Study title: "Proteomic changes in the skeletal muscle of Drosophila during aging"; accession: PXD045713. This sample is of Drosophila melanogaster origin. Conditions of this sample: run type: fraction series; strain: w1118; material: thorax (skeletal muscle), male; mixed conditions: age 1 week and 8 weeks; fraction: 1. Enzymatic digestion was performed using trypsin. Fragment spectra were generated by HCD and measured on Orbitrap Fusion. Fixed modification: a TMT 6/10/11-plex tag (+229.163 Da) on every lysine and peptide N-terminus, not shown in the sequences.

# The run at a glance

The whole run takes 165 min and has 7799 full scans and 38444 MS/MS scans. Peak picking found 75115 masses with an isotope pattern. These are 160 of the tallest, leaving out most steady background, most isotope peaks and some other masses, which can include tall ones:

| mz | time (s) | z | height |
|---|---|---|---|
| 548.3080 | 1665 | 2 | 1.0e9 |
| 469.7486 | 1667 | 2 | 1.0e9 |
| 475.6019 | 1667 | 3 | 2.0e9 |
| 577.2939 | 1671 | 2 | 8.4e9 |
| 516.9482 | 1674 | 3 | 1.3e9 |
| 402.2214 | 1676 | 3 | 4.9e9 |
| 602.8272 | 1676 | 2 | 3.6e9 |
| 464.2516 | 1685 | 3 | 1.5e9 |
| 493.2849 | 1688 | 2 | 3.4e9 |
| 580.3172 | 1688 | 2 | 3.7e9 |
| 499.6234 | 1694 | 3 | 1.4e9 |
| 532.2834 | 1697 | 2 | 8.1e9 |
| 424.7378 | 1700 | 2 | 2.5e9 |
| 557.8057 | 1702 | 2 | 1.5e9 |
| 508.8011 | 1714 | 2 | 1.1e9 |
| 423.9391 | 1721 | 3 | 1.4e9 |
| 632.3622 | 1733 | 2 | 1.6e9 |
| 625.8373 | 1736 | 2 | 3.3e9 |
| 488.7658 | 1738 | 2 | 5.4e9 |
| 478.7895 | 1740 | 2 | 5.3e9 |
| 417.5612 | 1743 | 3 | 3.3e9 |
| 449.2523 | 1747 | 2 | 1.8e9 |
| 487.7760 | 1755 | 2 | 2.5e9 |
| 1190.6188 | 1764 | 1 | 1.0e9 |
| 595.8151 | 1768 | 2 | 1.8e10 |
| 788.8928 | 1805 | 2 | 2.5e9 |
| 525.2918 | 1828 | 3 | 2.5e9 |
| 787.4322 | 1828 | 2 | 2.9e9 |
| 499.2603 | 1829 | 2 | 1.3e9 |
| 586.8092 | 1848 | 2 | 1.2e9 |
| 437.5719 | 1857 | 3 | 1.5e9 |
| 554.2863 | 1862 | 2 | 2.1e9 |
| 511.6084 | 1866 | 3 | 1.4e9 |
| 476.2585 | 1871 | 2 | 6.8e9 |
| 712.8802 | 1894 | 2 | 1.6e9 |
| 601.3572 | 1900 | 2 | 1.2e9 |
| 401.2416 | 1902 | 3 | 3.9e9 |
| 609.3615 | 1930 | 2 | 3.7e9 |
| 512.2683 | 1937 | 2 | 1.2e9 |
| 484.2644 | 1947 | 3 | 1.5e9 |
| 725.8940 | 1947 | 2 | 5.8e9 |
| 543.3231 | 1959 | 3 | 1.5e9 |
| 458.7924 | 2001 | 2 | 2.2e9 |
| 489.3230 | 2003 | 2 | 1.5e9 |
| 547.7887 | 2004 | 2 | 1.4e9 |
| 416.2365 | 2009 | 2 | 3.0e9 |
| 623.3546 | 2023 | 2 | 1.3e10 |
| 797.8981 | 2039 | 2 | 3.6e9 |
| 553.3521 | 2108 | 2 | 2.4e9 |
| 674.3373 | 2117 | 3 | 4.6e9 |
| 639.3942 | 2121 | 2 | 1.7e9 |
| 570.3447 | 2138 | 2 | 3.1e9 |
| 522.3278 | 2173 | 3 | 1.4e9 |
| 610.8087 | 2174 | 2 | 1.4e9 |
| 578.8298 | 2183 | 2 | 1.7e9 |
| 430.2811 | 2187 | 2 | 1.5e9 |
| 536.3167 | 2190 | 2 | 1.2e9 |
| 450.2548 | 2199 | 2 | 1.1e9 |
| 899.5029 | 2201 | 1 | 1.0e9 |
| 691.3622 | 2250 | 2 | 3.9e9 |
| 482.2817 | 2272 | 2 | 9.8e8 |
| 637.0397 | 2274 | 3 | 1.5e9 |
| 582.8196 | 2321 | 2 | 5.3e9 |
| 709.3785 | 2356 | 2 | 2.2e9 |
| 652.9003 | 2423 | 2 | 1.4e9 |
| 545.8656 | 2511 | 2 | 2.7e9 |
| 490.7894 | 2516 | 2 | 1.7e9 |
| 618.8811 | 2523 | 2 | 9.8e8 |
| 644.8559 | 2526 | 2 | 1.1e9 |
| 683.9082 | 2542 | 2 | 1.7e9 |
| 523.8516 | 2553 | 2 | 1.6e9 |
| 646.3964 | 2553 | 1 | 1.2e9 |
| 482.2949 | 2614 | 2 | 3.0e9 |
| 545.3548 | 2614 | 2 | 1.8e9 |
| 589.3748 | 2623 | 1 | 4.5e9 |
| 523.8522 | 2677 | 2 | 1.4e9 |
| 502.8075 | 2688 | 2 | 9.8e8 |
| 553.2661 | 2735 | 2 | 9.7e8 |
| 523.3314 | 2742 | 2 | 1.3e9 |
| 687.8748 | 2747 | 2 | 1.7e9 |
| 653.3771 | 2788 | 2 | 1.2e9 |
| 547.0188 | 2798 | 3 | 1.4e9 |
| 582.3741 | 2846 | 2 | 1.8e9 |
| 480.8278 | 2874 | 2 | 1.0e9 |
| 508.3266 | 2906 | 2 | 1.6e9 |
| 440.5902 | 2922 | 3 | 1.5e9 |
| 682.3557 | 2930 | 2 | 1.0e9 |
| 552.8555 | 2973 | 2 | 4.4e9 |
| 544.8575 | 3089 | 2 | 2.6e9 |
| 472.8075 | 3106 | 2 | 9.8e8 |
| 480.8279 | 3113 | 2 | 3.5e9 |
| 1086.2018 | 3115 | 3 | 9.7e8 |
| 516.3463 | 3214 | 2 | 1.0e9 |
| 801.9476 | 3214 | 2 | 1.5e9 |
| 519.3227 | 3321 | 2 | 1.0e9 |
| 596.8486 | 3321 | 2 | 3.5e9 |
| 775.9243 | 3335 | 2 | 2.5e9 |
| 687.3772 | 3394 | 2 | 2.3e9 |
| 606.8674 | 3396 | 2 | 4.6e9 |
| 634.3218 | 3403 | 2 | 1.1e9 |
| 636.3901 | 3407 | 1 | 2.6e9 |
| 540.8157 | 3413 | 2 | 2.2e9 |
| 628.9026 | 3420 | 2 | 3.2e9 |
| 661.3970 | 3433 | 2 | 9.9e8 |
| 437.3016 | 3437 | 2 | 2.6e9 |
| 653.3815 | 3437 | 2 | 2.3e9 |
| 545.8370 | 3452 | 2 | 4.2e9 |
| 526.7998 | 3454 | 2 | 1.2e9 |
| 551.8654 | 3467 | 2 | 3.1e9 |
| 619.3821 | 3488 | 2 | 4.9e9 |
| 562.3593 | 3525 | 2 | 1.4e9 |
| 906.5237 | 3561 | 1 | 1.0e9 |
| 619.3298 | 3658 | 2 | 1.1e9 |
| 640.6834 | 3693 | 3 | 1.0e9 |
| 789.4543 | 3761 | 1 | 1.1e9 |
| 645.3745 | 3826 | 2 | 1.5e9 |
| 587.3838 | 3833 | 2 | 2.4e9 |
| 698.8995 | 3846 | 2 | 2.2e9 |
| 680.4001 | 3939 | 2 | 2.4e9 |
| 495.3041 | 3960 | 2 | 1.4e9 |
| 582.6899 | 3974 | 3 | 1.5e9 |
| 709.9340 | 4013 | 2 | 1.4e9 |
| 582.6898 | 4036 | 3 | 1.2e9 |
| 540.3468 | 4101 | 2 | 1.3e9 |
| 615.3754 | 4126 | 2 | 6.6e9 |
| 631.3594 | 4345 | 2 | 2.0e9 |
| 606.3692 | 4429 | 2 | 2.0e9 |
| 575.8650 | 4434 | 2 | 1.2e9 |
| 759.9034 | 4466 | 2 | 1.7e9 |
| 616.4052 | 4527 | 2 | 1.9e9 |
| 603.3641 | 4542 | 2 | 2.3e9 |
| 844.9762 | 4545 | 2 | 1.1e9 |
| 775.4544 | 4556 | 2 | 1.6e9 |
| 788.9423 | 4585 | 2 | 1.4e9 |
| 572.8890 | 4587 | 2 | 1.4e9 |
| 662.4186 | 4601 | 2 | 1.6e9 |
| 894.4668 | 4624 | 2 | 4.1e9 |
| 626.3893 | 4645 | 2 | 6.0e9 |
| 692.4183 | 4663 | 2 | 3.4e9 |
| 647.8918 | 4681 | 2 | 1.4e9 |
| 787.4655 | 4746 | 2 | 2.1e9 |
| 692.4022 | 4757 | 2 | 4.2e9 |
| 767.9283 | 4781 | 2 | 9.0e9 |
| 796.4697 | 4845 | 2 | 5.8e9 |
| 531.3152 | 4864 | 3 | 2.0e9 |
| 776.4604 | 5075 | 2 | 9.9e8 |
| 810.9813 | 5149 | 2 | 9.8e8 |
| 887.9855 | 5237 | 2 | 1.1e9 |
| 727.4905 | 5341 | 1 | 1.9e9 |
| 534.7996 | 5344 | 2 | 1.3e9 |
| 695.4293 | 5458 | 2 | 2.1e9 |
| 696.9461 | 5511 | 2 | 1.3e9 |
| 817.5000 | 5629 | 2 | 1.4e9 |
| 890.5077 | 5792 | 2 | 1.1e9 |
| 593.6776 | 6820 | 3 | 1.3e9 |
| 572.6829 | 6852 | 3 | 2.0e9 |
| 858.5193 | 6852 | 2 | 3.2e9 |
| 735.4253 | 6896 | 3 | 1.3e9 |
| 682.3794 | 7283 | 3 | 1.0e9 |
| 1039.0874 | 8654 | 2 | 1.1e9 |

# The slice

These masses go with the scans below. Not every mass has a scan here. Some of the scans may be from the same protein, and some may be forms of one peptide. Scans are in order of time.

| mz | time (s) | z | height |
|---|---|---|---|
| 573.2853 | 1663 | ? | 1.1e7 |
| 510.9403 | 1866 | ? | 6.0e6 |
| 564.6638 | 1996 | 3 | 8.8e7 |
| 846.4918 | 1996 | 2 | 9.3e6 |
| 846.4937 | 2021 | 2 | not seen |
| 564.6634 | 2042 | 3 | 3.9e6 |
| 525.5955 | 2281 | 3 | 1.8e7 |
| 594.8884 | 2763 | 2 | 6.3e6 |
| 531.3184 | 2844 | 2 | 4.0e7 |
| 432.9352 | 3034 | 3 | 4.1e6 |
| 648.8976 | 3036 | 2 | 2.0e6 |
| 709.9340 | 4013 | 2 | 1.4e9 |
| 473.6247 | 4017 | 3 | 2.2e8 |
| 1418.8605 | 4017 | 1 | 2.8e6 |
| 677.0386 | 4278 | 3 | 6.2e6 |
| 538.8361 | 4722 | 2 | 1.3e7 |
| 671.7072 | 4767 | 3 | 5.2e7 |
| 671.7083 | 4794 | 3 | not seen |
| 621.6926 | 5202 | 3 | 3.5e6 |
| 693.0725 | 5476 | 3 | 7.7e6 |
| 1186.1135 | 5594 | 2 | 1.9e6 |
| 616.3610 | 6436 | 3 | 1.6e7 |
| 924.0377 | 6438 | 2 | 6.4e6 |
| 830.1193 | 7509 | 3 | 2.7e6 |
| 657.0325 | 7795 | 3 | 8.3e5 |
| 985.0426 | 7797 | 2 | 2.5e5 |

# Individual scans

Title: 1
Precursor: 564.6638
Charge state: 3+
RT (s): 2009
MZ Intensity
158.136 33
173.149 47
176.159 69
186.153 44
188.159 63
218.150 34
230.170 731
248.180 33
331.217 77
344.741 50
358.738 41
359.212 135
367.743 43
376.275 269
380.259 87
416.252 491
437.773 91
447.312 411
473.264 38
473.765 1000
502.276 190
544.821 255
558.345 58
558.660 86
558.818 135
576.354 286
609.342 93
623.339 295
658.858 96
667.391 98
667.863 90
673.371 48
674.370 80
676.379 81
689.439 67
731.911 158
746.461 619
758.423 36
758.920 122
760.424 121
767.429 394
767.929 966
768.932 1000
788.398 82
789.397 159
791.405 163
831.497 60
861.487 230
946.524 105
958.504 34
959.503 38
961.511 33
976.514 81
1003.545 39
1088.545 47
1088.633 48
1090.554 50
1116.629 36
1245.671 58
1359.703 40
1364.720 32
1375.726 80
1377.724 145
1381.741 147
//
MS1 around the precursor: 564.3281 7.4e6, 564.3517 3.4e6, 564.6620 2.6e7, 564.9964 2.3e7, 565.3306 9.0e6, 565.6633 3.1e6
Sequence: EKDDGLEAK
Certainty: 0.99
Fragment ions: 376.28 (y_1); 447.31 (y_2); 576.35 (y_3); 689.44 (y_4); 746.46 (y_5); 861.49 (y_6); 976.51 (y_7); 667.39 (y_8^2); 359.21 (b_1); 358.74 (b_2^2); 831.50 (b_3); 416.25 (b_3^2); 946.52 (b_4); 473.77 (b_4^2); 1003.55 (b_5); 502.28 (b_5^2); 1116.63 (b_6); 558.82 (b_6^2); 1245.67 (b_7); 623.34 (b_7^2); 658.86 (b_8^2); 558.35 (y_3-H2O); 958.50 (y_7-H2O); 331.22 (a_1); 1088.63 (a_6); 558.66 (p-H2O^3); 230.17 (tag ion); 959.50 (y_7-H2O iso1)

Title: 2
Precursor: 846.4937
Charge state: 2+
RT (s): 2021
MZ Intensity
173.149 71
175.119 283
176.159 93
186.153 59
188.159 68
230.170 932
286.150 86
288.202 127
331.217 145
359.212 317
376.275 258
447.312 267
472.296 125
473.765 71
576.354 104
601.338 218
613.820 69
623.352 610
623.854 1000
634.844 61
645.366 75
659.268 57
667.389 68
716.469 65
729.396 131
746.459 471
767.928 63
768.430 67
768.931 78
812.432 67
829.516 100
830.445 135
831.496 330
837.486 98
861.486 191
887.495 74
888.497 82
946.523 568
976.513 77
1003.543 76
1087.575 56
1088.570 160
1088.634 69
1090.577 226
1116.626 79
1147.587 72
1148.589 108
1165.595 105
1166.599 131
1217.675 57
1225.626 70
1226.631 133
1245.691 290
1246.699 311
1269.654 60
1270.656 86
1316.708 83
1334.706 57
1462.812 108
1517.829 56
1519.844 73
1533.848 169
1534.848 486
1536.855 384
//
Same neutral mass as scan 1, at another charge and at about the same time. Shared peaks include that scan's b_6, y_1, y_2, y_3, y_5, y_6, y_7 and y_8^2.
Sequence: EKDDGLEAK
Certainty: 0.99
Fragment ions: 376.28 (y_1); 447.31 (y_2); 576.35 (y_3); 746.46 (y_5); 861.49 (y_6); 976.51 (y_7); 667.39 (y_8^2); 359.21 (b_1); 716.47 (b_2); 831.50 (b_3); 946.52 (b_4); 473.77 (b_4^2); 1003.54 (b_5); 1116.63 (b_6); 1316.71 (b_8); 331.22 (a_1); 1088.63 (a_6); 837.49 (p-H2O^2); 230.17 (tag ion)

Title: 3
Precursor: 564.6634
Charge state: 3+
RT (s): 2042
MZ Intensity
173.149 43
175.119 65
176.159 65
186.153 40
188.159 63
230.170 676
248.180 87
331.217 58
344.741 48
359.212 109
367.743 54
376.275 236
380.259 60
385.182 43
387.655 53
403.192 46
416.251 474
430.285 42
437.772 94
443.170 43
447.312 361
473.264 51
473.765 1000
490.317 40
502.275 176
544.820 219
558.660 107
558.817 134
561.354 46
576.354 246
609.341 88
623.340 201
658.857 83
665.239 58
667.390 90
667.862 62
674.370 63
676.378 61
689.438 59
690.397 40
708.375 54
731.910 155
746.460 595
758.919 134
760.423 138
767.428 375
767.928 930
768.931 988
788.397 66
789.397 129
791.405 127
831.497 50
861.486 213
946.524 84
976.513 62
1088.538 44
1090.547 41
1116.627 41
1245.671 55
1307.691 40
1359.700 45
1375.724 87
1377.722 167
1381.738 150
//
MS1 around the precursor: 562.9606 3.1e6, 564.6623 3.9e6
Same precursor as scan 1. The peaks in common include scan 1's y_1, y_2, y_3, y_4, y_5, y_6, y_7 and y_8^2.
Sequence: EKDDGLEAK
Certainty: 0.99
Fragment ions: 376.28 (y_1); 447.31 (y_2); 576.35 (y_3); 689.44 (y_4); 746.46 (y_5); 861.49 (y_6); 976.51 (y_7); 667.39 (y_8^2); 359.21 (b_1); 831.50 (b_3); 416.25 (b_3^2); 946.52 (b_4); 473.77 (b_4^2); 502.28 (b_5^2); 1116.63 (b_6); 558.82 (b_6^2); 1245.67 (b_7); 623.34 (b_7^2); 658.86 (b_8^2); 430.29 (y_2-NH3); 331.22 (a_1); 558.66 (p-H2O^3); 230.17 (tag ion)

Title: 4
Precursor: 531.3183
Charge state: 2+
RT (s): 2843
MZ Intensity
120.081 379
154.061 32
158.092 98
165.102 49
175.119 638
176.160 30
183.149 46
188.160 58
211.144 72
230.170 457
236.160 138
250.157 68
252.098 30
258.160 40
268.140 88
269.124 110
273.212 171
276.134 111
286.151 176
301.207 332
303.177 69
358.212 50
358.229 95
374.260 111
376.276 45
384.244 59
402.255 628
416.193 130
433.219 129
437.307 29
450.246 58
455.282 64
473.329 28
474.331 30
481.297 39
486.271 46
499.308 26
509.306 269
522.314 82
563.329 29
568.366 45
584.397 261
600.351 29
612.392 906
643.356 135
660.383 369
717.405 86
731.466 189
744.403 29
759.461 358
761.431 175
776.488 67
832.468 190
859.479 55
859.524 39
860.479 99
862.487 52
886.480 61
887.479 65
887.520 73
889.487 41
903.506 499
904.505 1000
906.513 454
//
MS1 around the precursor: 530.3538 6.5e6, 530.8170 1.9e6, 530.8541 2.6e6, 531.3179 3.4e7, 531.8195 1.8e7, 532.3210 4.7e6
Sequence: ATPLFQR
Certainty: 0.99
Fragment ions: 175.12 (y_1); 303.18 (y_2); 450.25 (y_3); 563.33 (y_4); 660.38 (y_5); 761.43 (y_6); 301.21 (b_1); 402.26 (b_2); 499.31 (b_3); 612.39 (b_4); 759.46 (b_5); 887.52 (b_6); 158.09 (y_1-NH3); 286.15 (y_2-NH3); 433.22 (y_3-NH3); 643.36 (y_5-NH3); 744.40 (y_6-NH3); 384.24 (b_2-H2O); 481.30 (b_3-H2O); 273.21 (a_1); 374.26 (a_2); 584.40 (a_4); 731.47 (a_5); 859.52 (a_6); 522.31 (p-H2O^2); 183.15 (internal-PL-CO); 211.14 (internal-PL); 276.13 (internal-FQ); 358.21 (internal-PLF); 486.27 (internal-PLFQ); 120.08 (imm(F)); 230.17 (tag ion)

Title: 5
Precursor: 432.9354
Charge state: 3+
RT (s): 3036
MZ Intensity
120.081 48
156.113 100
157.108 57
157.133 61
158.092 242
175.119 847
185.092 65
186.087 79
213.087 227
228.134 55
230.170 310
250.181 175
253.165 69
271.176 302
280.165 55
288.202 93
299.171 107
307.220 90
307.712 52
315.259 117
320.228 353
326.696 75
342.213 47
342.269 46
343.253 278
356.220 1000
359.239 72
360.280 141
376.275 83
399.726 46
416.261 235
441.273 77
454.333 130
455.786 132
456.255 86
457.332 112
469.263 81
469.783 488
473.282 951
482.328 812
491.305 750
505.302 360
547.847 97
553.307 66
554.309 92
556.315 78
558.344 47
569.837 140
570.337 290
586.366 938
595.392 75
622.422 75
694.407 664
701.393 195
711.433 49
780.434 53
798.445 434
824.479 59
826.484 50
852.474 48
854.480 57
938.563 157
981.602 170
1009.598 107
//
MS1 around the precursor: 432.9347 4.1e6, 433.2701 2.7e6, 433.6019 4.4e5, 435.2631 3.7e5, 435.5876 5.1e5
Sequence: LRPDLGGALR
Certainty: 0.99
Fragment ions: 175.12 (y_1); 288.20 (y_2); 359.24 (y_3); 416.26 (y_4); 473.28 (y_5); 586.37 (y_6); 701.39 (y_7); 798.45 (y_8); 399.73 (y_8^2); 343.25 (b_1); 250.18 (b_2^2); 711.43 (b_4); 356.22 (b_4^2); 441.27 (b_6^2); 938.56 (b_7); 469.78 (b_7^2); 1009.60 (b_8); 505.30 (b_8^2); 157.11 (y_1-H2O); 158.09 (y_1-NH3); 271.18 (y_2-NH3); 342.21 (y_3-NH3); 456.26 (y_5-NH3); 780.43 (y_8-H2O); 469.26 (y_9-NH3^2); 482.33 (b_2-NH3); 694.41 (b_4-NH3); 315.26 (a_1); 981.60 (a_8); 185.09 (internal-PD-CO); 186.09 (internal-GGA); 213.09 (internal-PD); 228.13 (internal-LGG); 299.17 (internal-LGGA); 230.17 (tag ion)

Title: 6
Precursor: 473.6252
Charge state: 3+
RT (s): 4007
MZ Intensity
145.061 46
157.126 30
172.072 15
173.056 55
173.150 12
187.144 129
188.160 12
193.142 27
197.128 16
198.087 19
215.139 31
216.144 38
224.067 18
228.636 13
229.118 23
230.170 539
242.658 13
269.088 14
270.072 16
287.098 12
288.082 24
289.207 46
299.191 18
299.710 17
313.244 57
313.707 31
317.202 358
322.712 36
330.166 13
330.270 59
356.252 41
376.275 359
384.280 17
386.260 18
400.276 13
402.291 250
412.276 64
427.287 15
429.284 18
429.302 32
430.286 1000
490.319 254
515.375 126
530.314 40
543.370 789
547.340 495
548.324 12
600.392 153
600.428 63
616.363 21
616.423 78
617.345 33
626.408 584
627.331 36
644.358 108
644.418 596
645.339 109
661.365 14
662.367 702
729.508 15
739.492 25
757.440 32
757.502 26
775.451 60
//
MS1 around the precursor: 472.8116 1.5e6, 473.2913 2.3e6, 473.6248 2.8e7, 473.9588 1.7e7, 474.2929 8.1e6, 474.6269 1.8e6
Sequence: SIITLDGNK
Certainty: 0.99
Fragment ions: 376.28 (y_1); 490.32 (y_2); 547.34 (y_3); 662.37 (y_4); 775.45 (y_5); 317.20 (b_1); 430.29 (b_2); 543.37 (b_3); 644.42 (b_4); 757.50 (b_5); 530.31 (y_3-NH3); 644.36 (y_4-H2O); 645.34 (y_4-NH3); 757.44 (y_5-H2O); 412.28 (b_2-H2O); 626.41 (b_4-H2O); 739.49 (b_5-H2O); 289.21 (a_1); 402.29 (a_2); 515.38 (a_3); 616.42 (a_4); 729.51 (a_5); 145.06 (internal-DG-CO); 172.07 (internal-GN); 173.06 (internal-DG); 187.14 (internal-IT-CO); 197.13 (internal-IT-H2O); 215.14 (internal-IT); 229.12 (internal-LD); 287.10 (internal-DGN); 330.17 (internal-TLD); 230.17 (tag ion)

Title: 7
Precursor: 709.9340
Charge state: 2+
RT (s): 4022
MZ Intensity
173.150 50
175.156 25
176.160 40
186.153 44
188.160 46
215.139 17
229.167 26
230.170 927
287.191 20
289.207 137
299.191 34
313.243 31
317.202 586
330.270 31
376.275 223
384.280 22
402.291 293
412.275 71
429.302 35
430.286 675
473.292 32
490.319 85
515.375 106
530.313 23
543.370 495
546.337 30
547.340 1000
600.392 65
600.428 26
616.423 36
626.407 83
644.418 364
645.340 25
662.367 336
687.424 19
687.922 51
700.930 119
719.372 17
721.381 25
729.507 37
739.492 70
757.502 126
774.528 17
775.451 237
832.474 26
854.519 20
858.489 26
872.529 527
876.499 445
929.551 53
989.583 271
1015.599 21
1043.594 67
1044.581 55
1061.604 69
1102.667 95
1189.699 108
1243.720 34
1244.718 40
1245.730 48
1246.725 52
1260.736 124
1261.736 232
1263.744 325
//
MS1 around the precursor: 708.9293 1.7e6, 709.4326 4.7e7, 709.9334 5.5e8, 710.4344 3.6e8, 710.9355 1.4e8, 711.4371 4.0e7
Same neutral mass as scan 6, in a different charge state and at about the same time. Shared peaks include scan 6's b_3, b_4, b_5, y_1, y_2, y_3, y_4 and y_5.
Sequence: SIITLDGNK
Certainty: 0.99
Fragment ions: 376.28 (y_1); 490.32 (y_2); 547.34 (y_3); 662.37 (y_4); 775.45 (y_5); 876.50 (y_6); 989.58 (y_7); 1102.67 (y_8); 317.20 (b_1); 430.29 (b_2); 543.37 (b_3); 644.42 (b_4); 757.50 (b_5); 872.53 (b_6); 929.55 (b_7); 1043.59 (b_8); 473.29 (y_2-NH3); 530.31 (y_3-NH3); 645.34 (y_4-NH3); 858.49 (y_6-H2O); 412.28 (b_2-H2O); 626.41 (b_4-H2O); 739.49 (b_5-H2O); 854.52 (b_6-H2O); 289.21 (a_1); 402.29 (a_2); 515.38 (a_3); 616.42 (a_4); 729.51 (a_5); 1015.60 (a_8); 700.93 (p-H2O^2); 215.14 (internal-IT); 230.17 (tag ion)

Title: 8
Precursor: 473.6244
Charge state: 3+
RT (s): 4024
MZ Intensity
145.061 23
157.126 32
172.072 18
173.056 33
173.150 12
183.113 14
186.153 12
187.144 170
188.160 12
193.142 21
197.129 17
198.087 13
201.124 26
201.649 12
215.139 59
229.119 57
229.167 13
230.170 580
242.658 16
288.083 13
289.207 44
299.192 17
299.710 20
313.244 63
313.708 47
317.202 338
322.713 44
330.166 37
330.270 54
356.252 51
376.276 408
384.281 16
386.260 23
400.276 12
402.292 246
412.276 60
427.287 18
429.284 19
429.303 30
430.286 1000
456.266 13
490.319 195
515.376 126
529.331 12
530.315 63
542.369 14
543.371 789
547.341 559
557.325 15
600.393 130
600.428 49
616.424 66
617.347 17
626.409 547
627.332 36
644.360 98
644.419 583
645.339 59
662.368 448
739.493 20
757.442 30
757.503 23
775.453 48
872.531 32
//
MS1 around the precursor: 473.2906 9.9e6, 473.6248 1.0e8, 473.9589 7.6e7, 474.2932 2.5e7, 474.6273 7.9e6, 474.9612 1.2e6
The same neutral mass as scan 7, in a different charge state and at about the same time. Recurring here: scan 7's b_4, b_5, b_6, y_1, y_2, y_3, y_4 and y_5.
Sequence: SIITLDGNK
Certainty: 0.99
Fragment ions: 376.28 (y_1); 490.32 (y_2); 547.34 (y_3); 662.37 (y_4); 775.45 (y_5); 317.20 (b_1); 430.29 (b_2); 543.37 (b_3); 644.42 (b_4); 757.50 (b_5); 872.53 (b_6); 529.33 (y_3-H2O); 530.32 (y_3-NH3); 644.36 (y_4-H2O); 645.34 (y_4-NH3); 757.44 (y_5-H2O); 412.28 (b_2-H2O); 626.41 (b_4-H2O); 739.49 (b_5-H2O); 289.21 (a_1); 402.29 (a_2); 515.38 (a_3); 616.42 (a_4); 145.06 (internal-DG-CO); 172.07 (internal-GN); 173.06 (internal-DG); 187.14 (internal-IT-CO); 197.13 (internal-IT-H2O); 201.12 (internal-LD-CO); 215.14 (internal-IT); 229.12 (internal-LD); 330.17 (internal-TLD); 230.17 (tag ion)

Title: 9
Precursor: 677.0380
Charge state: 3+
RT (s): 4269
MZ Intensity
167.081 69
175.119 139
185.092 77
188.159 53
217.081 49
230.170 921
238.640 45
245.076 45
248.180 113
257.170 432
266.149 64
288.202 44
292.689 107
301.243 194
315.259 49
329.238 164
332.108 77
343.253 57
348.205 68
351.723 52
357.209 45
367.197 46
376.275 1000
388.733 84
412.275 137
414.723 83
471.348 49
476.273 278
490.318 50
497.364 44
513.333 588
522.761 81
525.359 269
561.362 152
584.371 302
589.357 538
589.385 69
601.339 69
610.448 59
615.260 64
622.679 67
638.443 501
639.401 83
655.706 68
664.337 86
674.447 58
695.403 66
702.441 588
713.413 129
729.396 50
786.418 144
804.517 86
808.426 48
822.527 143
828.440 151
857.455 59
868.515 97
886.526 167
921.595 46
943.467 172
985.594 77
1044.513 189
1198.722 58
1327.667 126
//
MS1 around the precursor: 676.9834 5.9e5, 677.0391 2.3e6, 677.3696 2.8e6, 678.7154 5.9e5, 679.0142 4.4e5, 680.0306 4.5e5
Sequence: VM(+15.99)ILPSVTDDEAHK
Certainty: 0.99
Fragment ions: 376.28 (y_1); 513.33 (y_2); 257.17 (y_2^2); 584.37 (y_3); 292.69 (y_3^2); 713.41 (y_4); 357.21 (y_4^2); 828.44 (y_5); 414.72 (y_5^2); 943.47 (y_6); 1044.51 (y_7); 522.76 (y_7^2); 1327.67 (y_10); 664.34 (y_10^2); 329.24 (b_1); 476.27 (b_2); 589.36 (b_3); 702.44 (b_4); 886.53 (b_6); 985.59 (b_7); 695.40 (y_4-H2O); 348.21 (y_4-H2O^2); 412.28 (b_2-CH4SO); 525.36 (b_3-CH4SO); 638.44 (b_4-CH4SO); 822.53 (b_6-CH4SO); 868.52 (b_6-H2O); 921.60 (b_7-CH4SO); 301.24 (a_1); 561.36 (a_3); 674.45 (a_4); 655.71 (p-CH4SO^3); 167.08 (internal-PS-H2O); 185.09 (internal-PS); 217.08 (internal-TD); 245.08 (internal-DE); 332.11 (internal-TDD); 615.26 (internal-PSVTDD); 230.17 (tag ion)

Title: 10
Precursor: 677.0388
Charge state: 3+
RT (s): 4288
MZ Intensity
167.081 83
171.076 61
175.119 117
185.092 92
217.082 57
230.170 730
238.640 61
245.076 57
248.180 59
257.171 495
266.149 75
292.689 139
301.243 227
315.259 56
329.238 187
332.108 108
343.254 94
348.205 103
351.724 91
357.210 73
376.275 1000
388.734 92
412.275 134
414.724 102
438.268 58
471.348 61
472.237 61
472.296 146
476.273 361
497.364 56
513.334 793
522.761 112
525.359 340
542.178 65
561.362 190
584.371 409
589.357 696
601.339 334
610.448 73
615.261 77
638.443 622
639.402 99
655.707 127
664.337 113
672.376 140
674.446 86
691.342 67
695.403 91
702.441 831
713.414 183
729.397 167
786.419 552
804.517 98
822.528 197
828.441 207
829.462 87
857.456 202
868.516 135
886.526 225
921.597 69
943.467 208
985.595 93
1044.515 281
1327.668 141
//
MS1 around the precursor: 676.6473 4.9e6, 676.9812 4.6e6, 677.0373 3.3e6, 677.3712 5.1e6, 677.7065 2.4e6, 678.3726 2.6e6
The same precursor as scan 9 and at about the same time. Shared peaks include scan 9's y_4^2, y_5, y_5^2, y_6, y_7, y_7^2, y_10 and y_10^2.
Sequence: VM(+15.99)ILPSVTDDEAHK
Certainty: 0.99
Fragment ions: 376.28 (y_1); 513.33 (y_2); 257.17 (y_2^2); 584.37 (y_3); 292.69 (y_3^2); 713.41 (y_4); 357.21 (y_4^2); 828.44 (y_5); 414.72 (y_5^2); 943.47 (y_6); 472.24 (y_6^2); 1044.52 (y_7); 522.76 (y_7^2); 1327.67 (y_10); 664.34 (y_10^2); 329.24 (b_1); 476.27 (b_2); 589.36 (b_3); 702.44 (b_4); 886.53 (b_6); 985.60 (b_7); 695.40 (y_4-H2O); 348.21 (y_4-H2O^2); 412.28 (b_2-CH4SO); 525.36 (b_3-CH4SO); 638.44 (b_4-CH4SO); 822.53 (b_6-CH4SO); 868.52 (b_6-H2O); 921.60 (b_7-CH4SO); 301.24 (a_1); 561.36 (a_3); 674.45 (a_4); 655.71 (p-CH4SO^3); 167.08 (internal-PS-H2O); 185.09 (internal-PS); 217.08 (internal-TD); 245.08 (internal-DE); 332.11 (internal-TDD); 615.26 (internal-PSVTDD); 230.17 (tag ion)

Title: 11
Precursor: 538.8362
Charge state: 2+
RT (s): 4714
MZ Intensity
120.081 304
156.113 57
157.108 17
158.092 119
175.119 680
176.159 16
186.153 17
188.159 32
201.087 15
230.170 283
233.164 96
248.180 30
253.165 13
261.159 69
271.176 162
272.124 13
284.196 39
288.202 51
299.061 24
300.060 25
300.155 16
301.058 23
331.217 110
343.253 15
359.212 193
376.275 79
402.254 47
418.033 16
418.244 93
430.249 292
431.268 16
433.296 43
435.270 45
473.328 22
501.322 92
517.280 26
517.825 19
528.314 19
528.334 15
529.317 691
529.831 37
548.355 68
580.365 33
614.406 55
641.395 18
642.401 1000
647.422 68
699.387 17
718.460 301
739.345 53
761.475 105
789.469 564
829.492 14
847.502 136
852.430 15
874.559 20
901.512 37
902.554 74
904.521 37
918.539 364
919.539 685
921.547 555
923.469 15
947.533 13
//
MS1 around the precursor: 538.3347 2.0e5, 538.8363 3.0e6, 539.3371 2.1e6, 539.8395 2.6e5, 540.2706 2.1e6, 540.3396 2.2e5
Sequence: EAVLFLR
Certainty: 0.99
Fragment ions: 175.12 (y_1); 288.20 (y_2); 435.27 (y_3); 548.36 (y_4); 647.42 (y_5); 718.46 (y_6); 359.21 (b_1); 430.25 (b_2); 529.32 (b_3); 642.40 (b_4); 789.47 (b_5); 902.55 (b_6); 157.11 (y_1-H2O); 158.09 (y_1-NH3); 271.18 (y_2-NH3); 418.24 (y_3-NH3); 331.22 (a_1); 402.25 (a_2); 501.32 (a_3); 614.41 (a_4); 761.48 (a_5); 874.56 (a_6); 529.83 (p-H2O^2); 233.16 (internal-LF-CO); 261.16 (internal-LF); 284.20 (internal-AVL); 431.27 (internal-AVLF); 120.08 (imm(F)); 230.17 (tag ion)

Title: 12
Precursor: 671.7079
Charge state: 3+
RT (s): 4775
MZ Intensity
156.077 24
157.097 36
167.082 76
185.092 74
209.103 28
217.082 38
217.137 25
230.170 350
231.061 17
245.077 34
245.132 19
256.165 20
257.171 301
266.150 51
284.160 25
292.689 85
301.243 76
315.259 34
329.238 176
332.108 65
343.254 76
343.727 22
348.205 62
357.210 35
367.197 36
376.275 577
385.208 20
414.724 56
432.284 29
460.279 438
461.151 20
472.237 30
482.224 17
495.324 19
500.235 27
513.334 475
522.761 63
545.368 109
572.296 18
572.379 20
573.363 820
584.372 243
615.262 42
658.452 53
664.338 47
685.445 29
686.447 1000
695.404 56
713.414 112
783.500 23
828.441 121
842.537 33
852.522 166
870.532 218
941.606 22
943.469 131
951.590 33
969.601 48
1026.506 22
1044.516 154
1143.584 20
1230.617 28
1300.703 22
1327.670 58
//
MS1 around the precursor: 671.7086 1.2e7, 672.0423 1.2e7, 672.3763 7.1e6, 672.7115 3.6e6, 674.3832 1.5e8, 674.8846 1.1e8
Relative to scan 9, this peptide measures about 15.99 Da lighter. Shared peaks include that scan's y_4^2, y_5, y_5^2, y_6, y_7, y_7^2, y_10 and y_10^2. Moved by the same mass: scan 9's b_2 to 460.28, b_3 to 573.36, b_4 to 686.45, b_6 to 870.53, b_7 to 969.60.
Sequence: VMILPSVTDDEAHK
Certainty: 0.99
Fragment ions: 376.28 (y_1); 513.33 (y_2); 257.17 (y_2^2); 584.37 (y_3); 292.69 (y_3^2); 713.41 (y_4); 357.21 (y_4^2); 828.44 (y_5); 414.72 (y_5^2); 943.47 (y_6); 472.24 (y_6^2); 1044.52 (y_7); 522.76 (y_7^2); 1143.58 (y_8); 572.30 (y_8^2); 1230.62 (y_9); 1327.67 (y_10); 664.34 (y_10^2); 329.24 (b_1); 460.28 (b_2); 573.36 (b_3); 686.45 (b_4); 783.50 (b_5); 870.53 (b_6); 969.60 (b_7); 1300.70 (b_10); 495.32 (y_2-H2O); 695.40 (y_4-H2O); 348.21 (y_4-H2O^2); 1026.51 (y_7-H2O); 852.52 (b_6-H2O); 951.59 (b_7-H2O); 301.24 (a_1); 432.28 (a_2); 545.37 (a_3); 658.45 (a_4); 842.54 (a_6); 941.61 (a_7); 157.10 (internal-PS-CO); 167.08 (internal-PS-H2O); 185.09 (internal-PS); 209.10 (internal-AH); 217.08 (internal-TD); 217.14 (internal-MI-CO); 231.06 (internal-DD); 245.08 (internal-DE); 245.13 (internal-MI); 266.15 (internal-PSV-H2O); 284.16 (internal-PSV); 332.11 (internal-TDD); 385.21 (internal-PSVT); 461.15 (internal-TDDE); 500.24 (internal-PSVTD); 615.26 (internal-PSVTDD); 230.17 (tag ion)

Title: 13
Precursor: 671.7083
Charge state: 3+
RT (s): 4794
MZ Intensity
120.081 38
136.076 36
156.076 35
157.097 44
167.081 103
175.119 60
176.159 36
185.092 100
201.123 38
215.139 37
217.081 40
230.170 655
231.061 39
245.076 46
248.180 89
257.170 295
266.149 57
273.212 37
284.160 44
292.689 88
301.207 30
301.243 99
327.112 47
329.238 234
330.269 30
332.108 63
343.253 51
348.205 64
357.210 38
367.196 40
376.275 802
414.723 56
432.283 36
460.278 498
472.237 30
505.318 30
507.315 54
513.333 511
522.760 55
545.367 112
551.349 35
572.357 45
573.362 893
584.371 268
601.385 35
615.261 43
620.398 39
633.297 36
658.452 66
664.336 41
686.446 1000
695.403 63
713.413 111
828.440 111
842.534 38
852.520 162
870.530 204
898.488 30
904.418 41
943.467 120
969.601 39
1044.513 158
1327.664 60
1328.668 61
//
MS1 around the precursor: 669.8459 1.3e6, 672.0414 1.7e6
The same precursor as scan 12 and at about the same time. Recurring here: that scan's y_5, y_5^2, y_6, y_6^2, y_7, y_7^2, y_10 and y_10^2.
Sequence: VMILPSVTDDEAHK
Certainty: 0.99
Fragment ions: 376.28 (y_1); 513.33 (y_2); 257.17 (y_2^2); 584.37 (y_3); 292.69 (y_3^2); 713.41 (y_4); 357.21 (y_4^2); 828.44 (y_5); 414.72 (y_5^2); 943.47 (y_6); 472.24 (y_6^2); 1044.51 (y_7); 522.76 (y_7^2); 1327.66 (y_10); 664.34 (y_10^2); 329.24 (b_1); 460.28 (b_2); 573.36 (b_3); 686.45 (b_4); 870.53 (b_6); 969.60 (b_7); 695.40 (y_4-H2O); 348.21 (y_4-H2O^2); 852.52 (b_6-H2O); 301.24 (a_1); 432.28 (a_2); 545.37 (a_3); 658.45 (a_4); 842.53 (a_6); 157.10 (internal-PS-CO); 167.08 (internal-PS-H2O); 185.09 (internal-PS); 201.12 (internal-VT); 217.08 (internal-TD); 231.06 (internal-DD); 245.08 (internal-DE); 266.15 (internal-PSV-H2O); 284.16 (internal-PSV); 332.11 (internal-TDD); 615.26 (internal-PSVTDD); 230.17 (tag ion); 1328.67 (y_10 iso1)

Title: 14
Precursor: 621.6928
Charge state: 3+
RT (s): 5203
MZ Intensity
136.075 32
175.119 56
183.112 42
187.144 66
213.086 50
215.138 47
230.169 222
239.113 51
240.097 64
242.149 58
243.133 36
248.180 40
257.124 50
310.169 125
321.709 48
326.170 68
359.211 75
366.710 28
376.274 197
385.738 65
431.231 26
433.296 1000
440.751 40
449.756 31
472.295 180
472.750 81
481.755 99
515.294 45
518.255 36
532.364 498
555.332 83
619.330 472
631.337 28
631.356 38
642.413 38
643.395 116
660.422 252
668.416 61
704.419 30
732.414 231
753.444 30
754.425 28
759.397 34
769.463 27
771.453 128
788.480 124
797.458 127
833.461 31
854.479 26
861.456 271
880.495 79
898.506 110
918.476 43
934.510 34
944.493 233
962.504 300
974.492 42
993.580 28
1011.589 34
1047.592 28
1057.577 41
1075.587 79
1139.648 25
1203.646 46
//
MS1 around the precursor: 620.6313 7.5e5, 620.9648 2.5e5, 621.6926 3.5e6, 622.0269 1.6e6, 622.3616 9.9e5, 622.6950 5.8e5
Sequence: ELM(+15.99)LETLQQVGK
Certainty: 0.99
Fragment ions: 376.27 (y_1); 433.30 (y_2); 532.36 (y_3); 660.42 (y_4); 788.48 (y_5); 359.21 (b_1); 472.30 (b_2); 619.33 (b_3); 732.41 (b_4); 861.46 (b_5); 962.50 (b_6); 1075.59 (b_7); 1203.65 (b_8); 642.41 (y_4-H2O); 643.40 (y_4-NH3); 771.45 (y_5-NH3); 555.33 (b_3-CH4SO); 668.42 (b_4-CH4SO); 797.46 (b_5-CH4SO); 898.51 (b_6-CH4SO); 944.49 (b_6-H2O); 1011.59 (b_7-CH4SO); 1057.58 (b_7-H2O); 1139.65 (b_8-CH4SO); 704.42 (a_4); 833.46 (a_5); 934.51 (a_6); 1047.59 (a_7); 187.14 (internal-TL-CO); 215.14 (internal-TL); 242.15 (internal-LQ); 243.13 (internal-LE); 257.12 (internal-QQ); 230.17 (tag ion)

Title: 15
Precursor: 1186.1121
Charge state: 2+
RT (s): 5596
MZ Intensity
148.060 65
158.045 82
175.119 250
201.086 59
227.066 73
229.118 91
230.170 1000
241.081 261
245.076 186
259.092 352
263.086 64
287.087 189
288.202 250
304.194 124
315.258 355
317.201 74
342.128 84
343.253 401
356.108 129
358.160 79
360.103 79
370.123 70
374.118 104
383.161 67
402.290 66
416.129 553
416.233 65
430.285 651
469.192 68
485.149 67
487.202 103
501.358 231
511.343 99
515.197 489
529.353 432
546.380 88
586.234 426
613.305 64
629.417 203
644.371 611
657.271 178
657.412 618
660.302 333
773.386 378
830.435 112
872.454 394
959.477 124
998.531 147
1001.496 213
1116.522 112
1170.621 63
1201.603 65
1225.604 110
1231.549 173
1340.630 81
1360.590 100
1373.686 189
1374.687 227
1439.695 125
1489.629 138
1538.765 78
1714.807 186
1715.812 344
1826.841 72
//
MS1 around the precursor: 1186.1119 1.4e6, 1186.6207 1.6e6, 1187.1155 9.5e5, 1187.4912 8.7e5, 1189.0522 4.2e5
Sequence: ISVQPEDTALEEADLNELR
Certainty: 0.99
Fragment ions: 175.12 (y_1); 288.20 (y_2); 644.37 (y_5); 830.44 (y_7); 959.48 (y_8); 1201.60 (y_10); 1373.69 (y_12); 1714.81 (y_15); 343.25 (b_1); 430.29 (b_2); 529.35 (b_3); 657.41 (b_4); 998.53 (b_7); 1170.62 (b_9); 511.34 (b_3-H2O); 315.26 (a_1); 402.29 (a_2); 501.36 (a_3); 629.42 (a_4); 342.13 (internal-PED); 230.17 (tag ion); 1374.69 (y_12 iso1); 1715.81 (y_15 iso1)

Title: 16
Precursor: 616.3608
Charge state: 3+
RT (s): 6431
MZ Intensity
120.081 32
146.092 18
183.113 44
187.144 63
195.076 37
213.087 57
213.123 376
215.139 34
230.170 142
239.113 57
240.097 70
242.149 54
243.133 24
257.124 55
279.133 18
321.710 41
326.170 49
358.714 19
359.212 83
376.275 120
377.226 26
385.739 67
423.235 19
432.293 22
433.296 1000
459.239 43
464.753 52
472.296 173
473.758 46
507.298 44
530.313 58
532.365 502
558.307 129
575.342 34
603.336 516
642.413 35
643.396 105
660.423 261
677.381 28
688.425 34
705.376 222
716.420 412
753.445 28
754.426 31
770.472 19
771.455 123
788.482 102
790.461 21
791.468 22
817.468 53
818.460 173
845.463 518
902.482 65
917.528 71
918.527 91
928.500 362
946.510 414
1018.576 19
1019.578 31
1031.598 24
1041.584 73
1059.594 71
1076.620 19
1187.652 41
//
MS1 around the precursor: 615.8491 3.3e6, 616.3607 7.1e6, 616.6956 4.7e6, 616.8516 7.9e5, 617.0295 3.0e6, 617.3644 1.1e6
Compared with scan 14, the neutral mass is about 16.00 Da lighter. The peaks in common include scan 14's b_1, b_2, y_1, y_2, y_3, y_4 and y_5. Shifted by that mass: that scan's b_3 to 603.34, b_4 to 716.42, b_5 to 845.46, b_6 to 946.51, b_7 to 1059.59.
Sequence: ELMLETLQQVGK
Certainty: 0.99
Fragment ions: 376.28 (y_1); 433.30 (y_2); 532.37 (y_3); 660.42 (y_4); 788.48 (y_5); 359.21 (b_1); 472.30 (b_2); 603.34 (b_3); 716.42 (b_4); 845.46 (b_5); 946.51 (b_6); 1059.59 (b_7); 1187.65 (b_8); 642.41 (y_4-H2O); 643.40 (y_4-NH3); 771.46 (y_5-NH3); 928.50 (b_6-H2O); 1041.58 (b_7-H2O); 575.34 (a_3); 688.43 (a_4); 817.47 (a_5); 1031.60 (a_7); 187.14 (internal-TL-CO); 215.14 (internal-TL); 242.15 (internal-LQ); 243.13 (internal-LE); 257.12 (internal-QQ); 230.17 (tag ion)

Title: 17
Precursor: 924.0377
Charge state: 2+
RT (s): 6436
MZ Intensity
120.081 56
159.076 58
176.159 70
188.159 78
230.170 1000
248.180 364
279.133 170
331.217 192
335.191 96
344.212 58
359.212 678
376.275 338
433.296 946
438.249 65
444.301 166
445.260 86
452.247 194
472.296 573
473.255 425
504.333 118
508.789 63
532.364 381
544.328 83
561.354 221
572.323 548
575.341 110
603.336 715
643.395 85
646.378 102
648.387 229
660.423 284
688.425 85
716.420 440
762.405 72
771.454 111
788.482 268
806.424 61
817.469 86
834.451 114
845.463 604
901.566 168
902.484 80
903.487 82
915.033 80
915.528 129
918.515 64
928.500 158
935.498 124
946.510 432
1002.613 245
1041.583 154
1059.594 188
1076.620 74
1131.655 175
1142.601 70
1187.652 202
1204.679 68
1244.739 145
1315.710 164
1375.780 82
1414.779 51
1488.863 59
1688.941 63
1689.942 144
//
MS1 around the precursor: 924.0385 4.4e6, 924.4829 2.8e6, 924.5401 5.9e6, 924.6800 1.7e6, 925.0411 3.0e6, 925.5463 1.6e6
Same neutral mass as scan 16, in a different charge state and at about the same time. Shared peaks include scan 16's b_6, b_7, b_8, y_1, y_2, y_3, y_4 and y_5.
Sequence: ELMLETLQQVGK
Certainty: 0.99
Fragment ions: 376.28 (y_1); 433.30 (y_2); 532.36 (y_3); 660.42 (y_4); 788.48 (y_5); 901.57 (y_6); 1002.61 (y_7); 1131.66 (y_8); 1244.74 (y_9); 1375.78 (y_10); 1488.86 (y_11); 359.21 (b_1); 472.30 (b_2); 603.34 (b_3); 716.42 (b_4); 845.46 (b_5); 946.51 (b_6); 1059.59 (b_7); 1187.65 (b_8); 1315.71 (b_9); 1414.78 (b_10); 643.40 (y_4-NH3); 771.45 (y_5-NH3); 928.50 (b_6-H2O); 1041.58 (b_7-H2O); 331.22 (a_1); 444.30 (a_2); 575.34 (a_3); 688.43 (a_4); 817.47 (a_5); 918.52 (a_6); 915.03 (p-H2O^2); 915.53 (p-NH3^2); 230.17 (tag ion)

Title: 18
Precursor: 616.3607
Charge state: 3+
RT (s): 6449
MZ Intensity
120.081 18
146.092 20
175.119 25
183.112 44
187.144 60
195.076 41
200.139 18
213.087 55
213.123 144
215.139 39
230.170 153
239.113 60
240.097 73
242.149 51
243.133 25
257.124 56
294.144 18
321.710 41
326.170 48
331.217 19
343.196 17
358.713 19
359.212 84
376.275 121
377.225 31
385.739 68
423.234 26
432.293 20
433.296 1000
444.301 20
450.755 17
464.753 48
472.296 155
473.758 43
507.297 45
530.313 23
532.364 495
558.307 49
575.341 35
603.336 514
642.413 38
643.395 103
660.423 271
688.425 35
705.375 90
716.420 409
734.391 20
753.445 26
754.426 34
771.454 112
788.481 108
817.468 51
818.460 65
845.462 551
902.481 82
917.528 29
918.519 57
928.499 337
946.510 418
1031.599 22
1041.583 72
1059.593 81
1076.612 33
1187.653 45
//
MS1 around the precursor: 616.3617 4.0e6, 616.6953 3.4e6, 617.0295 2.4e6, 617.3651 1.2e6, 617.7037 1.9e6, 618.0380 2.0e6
Same precursor as scan 16 and at about the same time. The peaks in common include scan 16's b_6, b_7, b_8, y_1, y_2, y_3, y_4 and y_5.
Sequence: ELMLETLQQVGK
Certainty: 0.99
Fragment ions: 376.28 (y_1); 433.30 (y_2); 532.36 (y_3); 660.42 (y_4); 788.48 (y_5); 359.21 (b_1); 472.30 (b_2); 603.34 (b_3); 716.42 (b_4); 845.46 (b_5); 946.51 (b_6); 1059.59 (b_7); 1187.65 (b_8); 642.41 (y_4-H2O); 643.40 (y_4-NH3); 771.45 (y_5-NH3); 928.50 (b_6-H2O); 1041.58 (b_7-H2O); 331.22 (a_1); 444.30 (a_2); 575.34 (a_3); 688.43 (a_4); 817.47 (a_5); 918.52 (a_6); 1031.60 (a_7); 187.14 (internal-TL-CO); 215.14 (internal-TL); 242.15 (internal-LQ); 243.13 (internal-LE); 257.12 (internal-QQ); 343.20 (internal-TLQ); 230.17 (tag ion)

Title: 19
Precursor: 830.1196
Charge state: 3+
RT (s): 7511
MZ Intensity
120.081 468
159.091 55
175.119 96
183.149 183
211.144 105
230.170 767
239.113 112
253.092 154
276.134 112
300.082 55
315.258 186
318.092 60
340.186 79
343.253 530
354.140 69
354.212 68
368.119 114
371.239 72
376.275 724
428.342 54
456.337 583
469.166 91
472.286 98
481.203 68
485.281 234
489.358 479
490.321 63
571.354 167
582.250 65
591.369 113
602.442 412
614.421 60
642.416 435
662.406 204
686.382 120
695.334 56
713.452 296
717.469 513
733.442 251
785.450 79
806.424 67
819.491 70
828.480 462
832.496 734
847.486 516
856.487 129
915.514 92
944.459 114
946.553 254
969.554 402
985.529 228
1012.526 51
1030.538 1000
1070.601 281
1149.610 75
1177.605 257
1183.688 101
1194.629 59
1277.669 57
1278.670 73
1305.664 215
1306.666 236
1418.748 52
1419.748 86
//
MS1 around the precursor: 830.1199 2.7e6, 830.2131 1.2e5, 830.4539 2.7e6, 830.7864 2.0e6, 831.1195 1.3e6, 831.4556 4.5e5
Sequence: LLWADSDFQLTHDDLLK
Certainty: 0.99
Fragment ions: 376.28 (y_1); 489.36 (y_2); 602.44 (y_3); 717.47 (y_4); 832.50 (y_5); 969.55 (y_6); 485.28 (y_6^2); 1070.60 (y_7); 1183.69 (y_8); 343.25 (b_1); 456.34 (b_2); 642.42 (b_3); 713.45 (b_4); 828.48 (b_5); 915.51 (b_6); 1030.54 (b_7); 1177.61 (b_8); 1305.66 (b_9); 1418.75 (b_10); 1012.53 (b_7-H2O); 315.26 (a_1); 428.34 (a_2); 614.42 (a_3); 1149.61 (a_8); 1277.67 (a_9); 239.11 (internal-TH); 253.09 (internal-HD); 276.13 (internal-FQ); 300.08 (internal-DSD-H2O); 318.09 (internal-DSD); 354.14 (internal-THD); 368.12 (internal-HDD); 469.17 (internal-THDD); 481.20 (internal-HDDL); 120.08 (imm(F)); 159.09 (imm(W)); 230.17 (tag ion); 1278.67 (a_9 iso1); 1306.67 (b_9 iso1); 1419.75 (b_10 iso1)

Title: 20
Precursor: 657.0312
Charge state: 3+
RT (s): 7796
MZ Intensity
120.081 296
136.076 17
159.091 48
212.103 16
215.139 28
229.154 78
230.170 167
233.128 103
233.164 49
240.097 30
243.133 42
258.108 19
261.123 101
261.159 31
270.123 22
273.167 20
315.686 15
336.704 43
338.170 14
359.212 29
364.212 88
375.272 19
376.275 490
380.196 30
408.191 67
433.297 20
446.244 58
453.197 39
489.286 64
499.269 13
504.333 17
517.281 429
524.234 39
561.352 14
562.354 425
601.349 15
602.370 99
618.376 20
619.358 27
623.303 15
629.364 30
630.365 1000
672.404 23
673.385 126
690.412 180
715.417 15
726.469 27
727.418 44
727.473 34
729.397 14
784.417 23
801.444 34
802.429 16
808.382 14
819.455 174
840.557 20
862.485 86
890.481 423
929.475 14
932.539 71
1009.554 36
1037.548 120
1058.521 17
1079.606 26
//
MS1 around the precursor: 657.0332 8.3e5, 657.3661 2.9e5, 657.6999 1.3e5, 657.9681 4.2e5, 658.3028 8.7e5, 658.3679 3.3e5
Sequence: ESAIPYFLEQWK
Certainty: 0.99
Fragment ions: 376.28 (y_1); 562.35 (y_2); 690.41 (y_3); 819.46 (y_4); 932.54 (y_5); 1079.61 (y_6); 359.21 (b_1); 446.24 (b_2); 517.28 (b_3); 630.37 (b_4); 727.42 (b_5); 890.48 (b_6); 1037.55 (b_7); 273.17 (y_2-NH3^2); 672.40 (y_3-H2O); 673.39 (y_3-NH3); 801.44 (y_4-H2O); 802.43 (y_4-NH3); 499.27 (b_3-H2O); 489.29 (a_3); 602.37 (a_4); 862.49 (a_6); 1009.55 (a_7); 215.14 (internal-LE-CO); 233.13 (internal-PY-CO); 233.16 (internal-FL-CO); 240.10 (internal-EQ-H2O); 243.13 (internal-LE); 258.11 (internal-EQ); 261.12 (internal-PY); 261.16 (internal-FL); 408.19 (internal-PYF); 120.08 (imm(F)); 136.08 (imm(Y)); 159.09 (imm(W)); 230.17 (tag ion)

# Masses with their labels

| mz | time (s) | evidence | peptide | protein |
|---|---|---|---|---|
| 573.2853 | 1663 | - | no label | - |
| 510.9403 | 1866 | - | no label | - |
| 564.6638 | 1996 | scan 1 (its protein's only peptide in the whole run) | EKDDGLEAK | Uncharacterized protein, isoform F (M9PHV4) (rests on one peptide) |
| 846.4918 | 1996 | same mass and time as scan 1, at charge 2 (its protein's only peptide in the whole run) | EKDDGLEAK | Uncharacterized protein, isoform F (M9PHV4) (rests on one peptide) |
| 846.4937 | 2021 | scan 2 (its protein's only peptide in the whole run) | EKDDGLEAK | Uncharacterized protein, isoform F (M9PHV4) (rests on one peptide) |
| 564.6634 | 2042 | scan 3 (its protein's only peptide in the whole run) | EKDDGLEAK | Uncharacterized protein, isoform F (M9PHV4) (rests on one peptide) |
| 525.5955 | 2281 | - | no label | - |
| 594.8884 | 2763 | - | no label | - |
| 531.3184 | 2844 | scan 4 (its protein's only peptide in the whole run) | ATPLFQR | Sfxn2 (rests on one peptide) |
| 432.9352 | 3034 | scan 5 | LRPDLGGALR | wwk |
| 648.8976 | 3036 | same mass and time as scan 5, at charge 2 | LRPDLGGALR | wwk |
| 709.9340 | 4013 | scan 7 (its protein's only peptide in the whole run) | SIITLDGNK | fabp (rests on one peptide) |
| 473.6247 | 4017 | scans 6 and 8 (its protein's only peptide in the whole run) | SIITLDGNK | fabp (rests on one peptide) |
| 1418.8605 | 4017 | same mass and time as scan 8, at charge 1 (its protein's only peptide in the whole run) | SIITLDGNK | fabp (rests on one peptide) |
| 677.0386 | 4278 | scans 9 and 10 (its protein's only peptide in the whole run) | VM(+15.99)ILPSVTDDEAHK | 1-Cys peroxiredoxin (A1Z893) (rests on one peptide) |
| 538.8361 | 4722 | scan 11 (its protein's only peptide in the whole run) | EAVLFLR | Dlst (rests on one peptide) |
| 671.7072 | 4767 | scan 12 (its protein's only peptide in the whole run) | VMILPSVTDDEAHK | 1-Cys peroxiredoxin (A1Z893) (rests on one peptide) |
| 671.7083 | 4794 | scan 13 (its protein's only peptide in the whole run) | VMILPSVTDDEAHK | 1-Cys peroxiredoxin (A1Z893) (rests on one peptide) |
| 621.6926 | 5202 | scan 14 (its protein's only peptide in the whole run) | ELM(+15.99)LETLQQVGK | Msr-110 (rests on one peptide) |
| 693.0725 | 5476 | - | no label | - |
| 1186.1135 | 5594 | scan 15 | ISVQPEDTALEEADLNELR | Ae2 |
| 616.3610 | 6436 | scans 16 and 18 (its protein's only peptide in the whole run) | ELMLETLQQVGK | Msr-110 (rests on one peptide) |
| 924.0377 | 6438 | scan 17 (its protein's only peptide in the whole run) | ELMLETLQQVGK | Msr-110 (rests on one peptide) |
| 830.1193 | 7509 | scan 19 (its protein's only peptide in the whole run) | LLWADSDFQLTHDDLLK | GM13341p (Q9VNH2) (rests on one peptide) |
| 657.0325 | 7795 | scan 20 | ESAIPYFLEQWK | wwk |
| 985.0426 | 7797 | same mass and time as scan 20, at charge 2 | ESAIPYFLEQWK | wwk |

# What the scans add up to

- Scans 5 and 20: 2 peptides of Anoctamin (wwk, Q9V416). These scans cover residues 177-186 and 542-553 of its 1338 residues.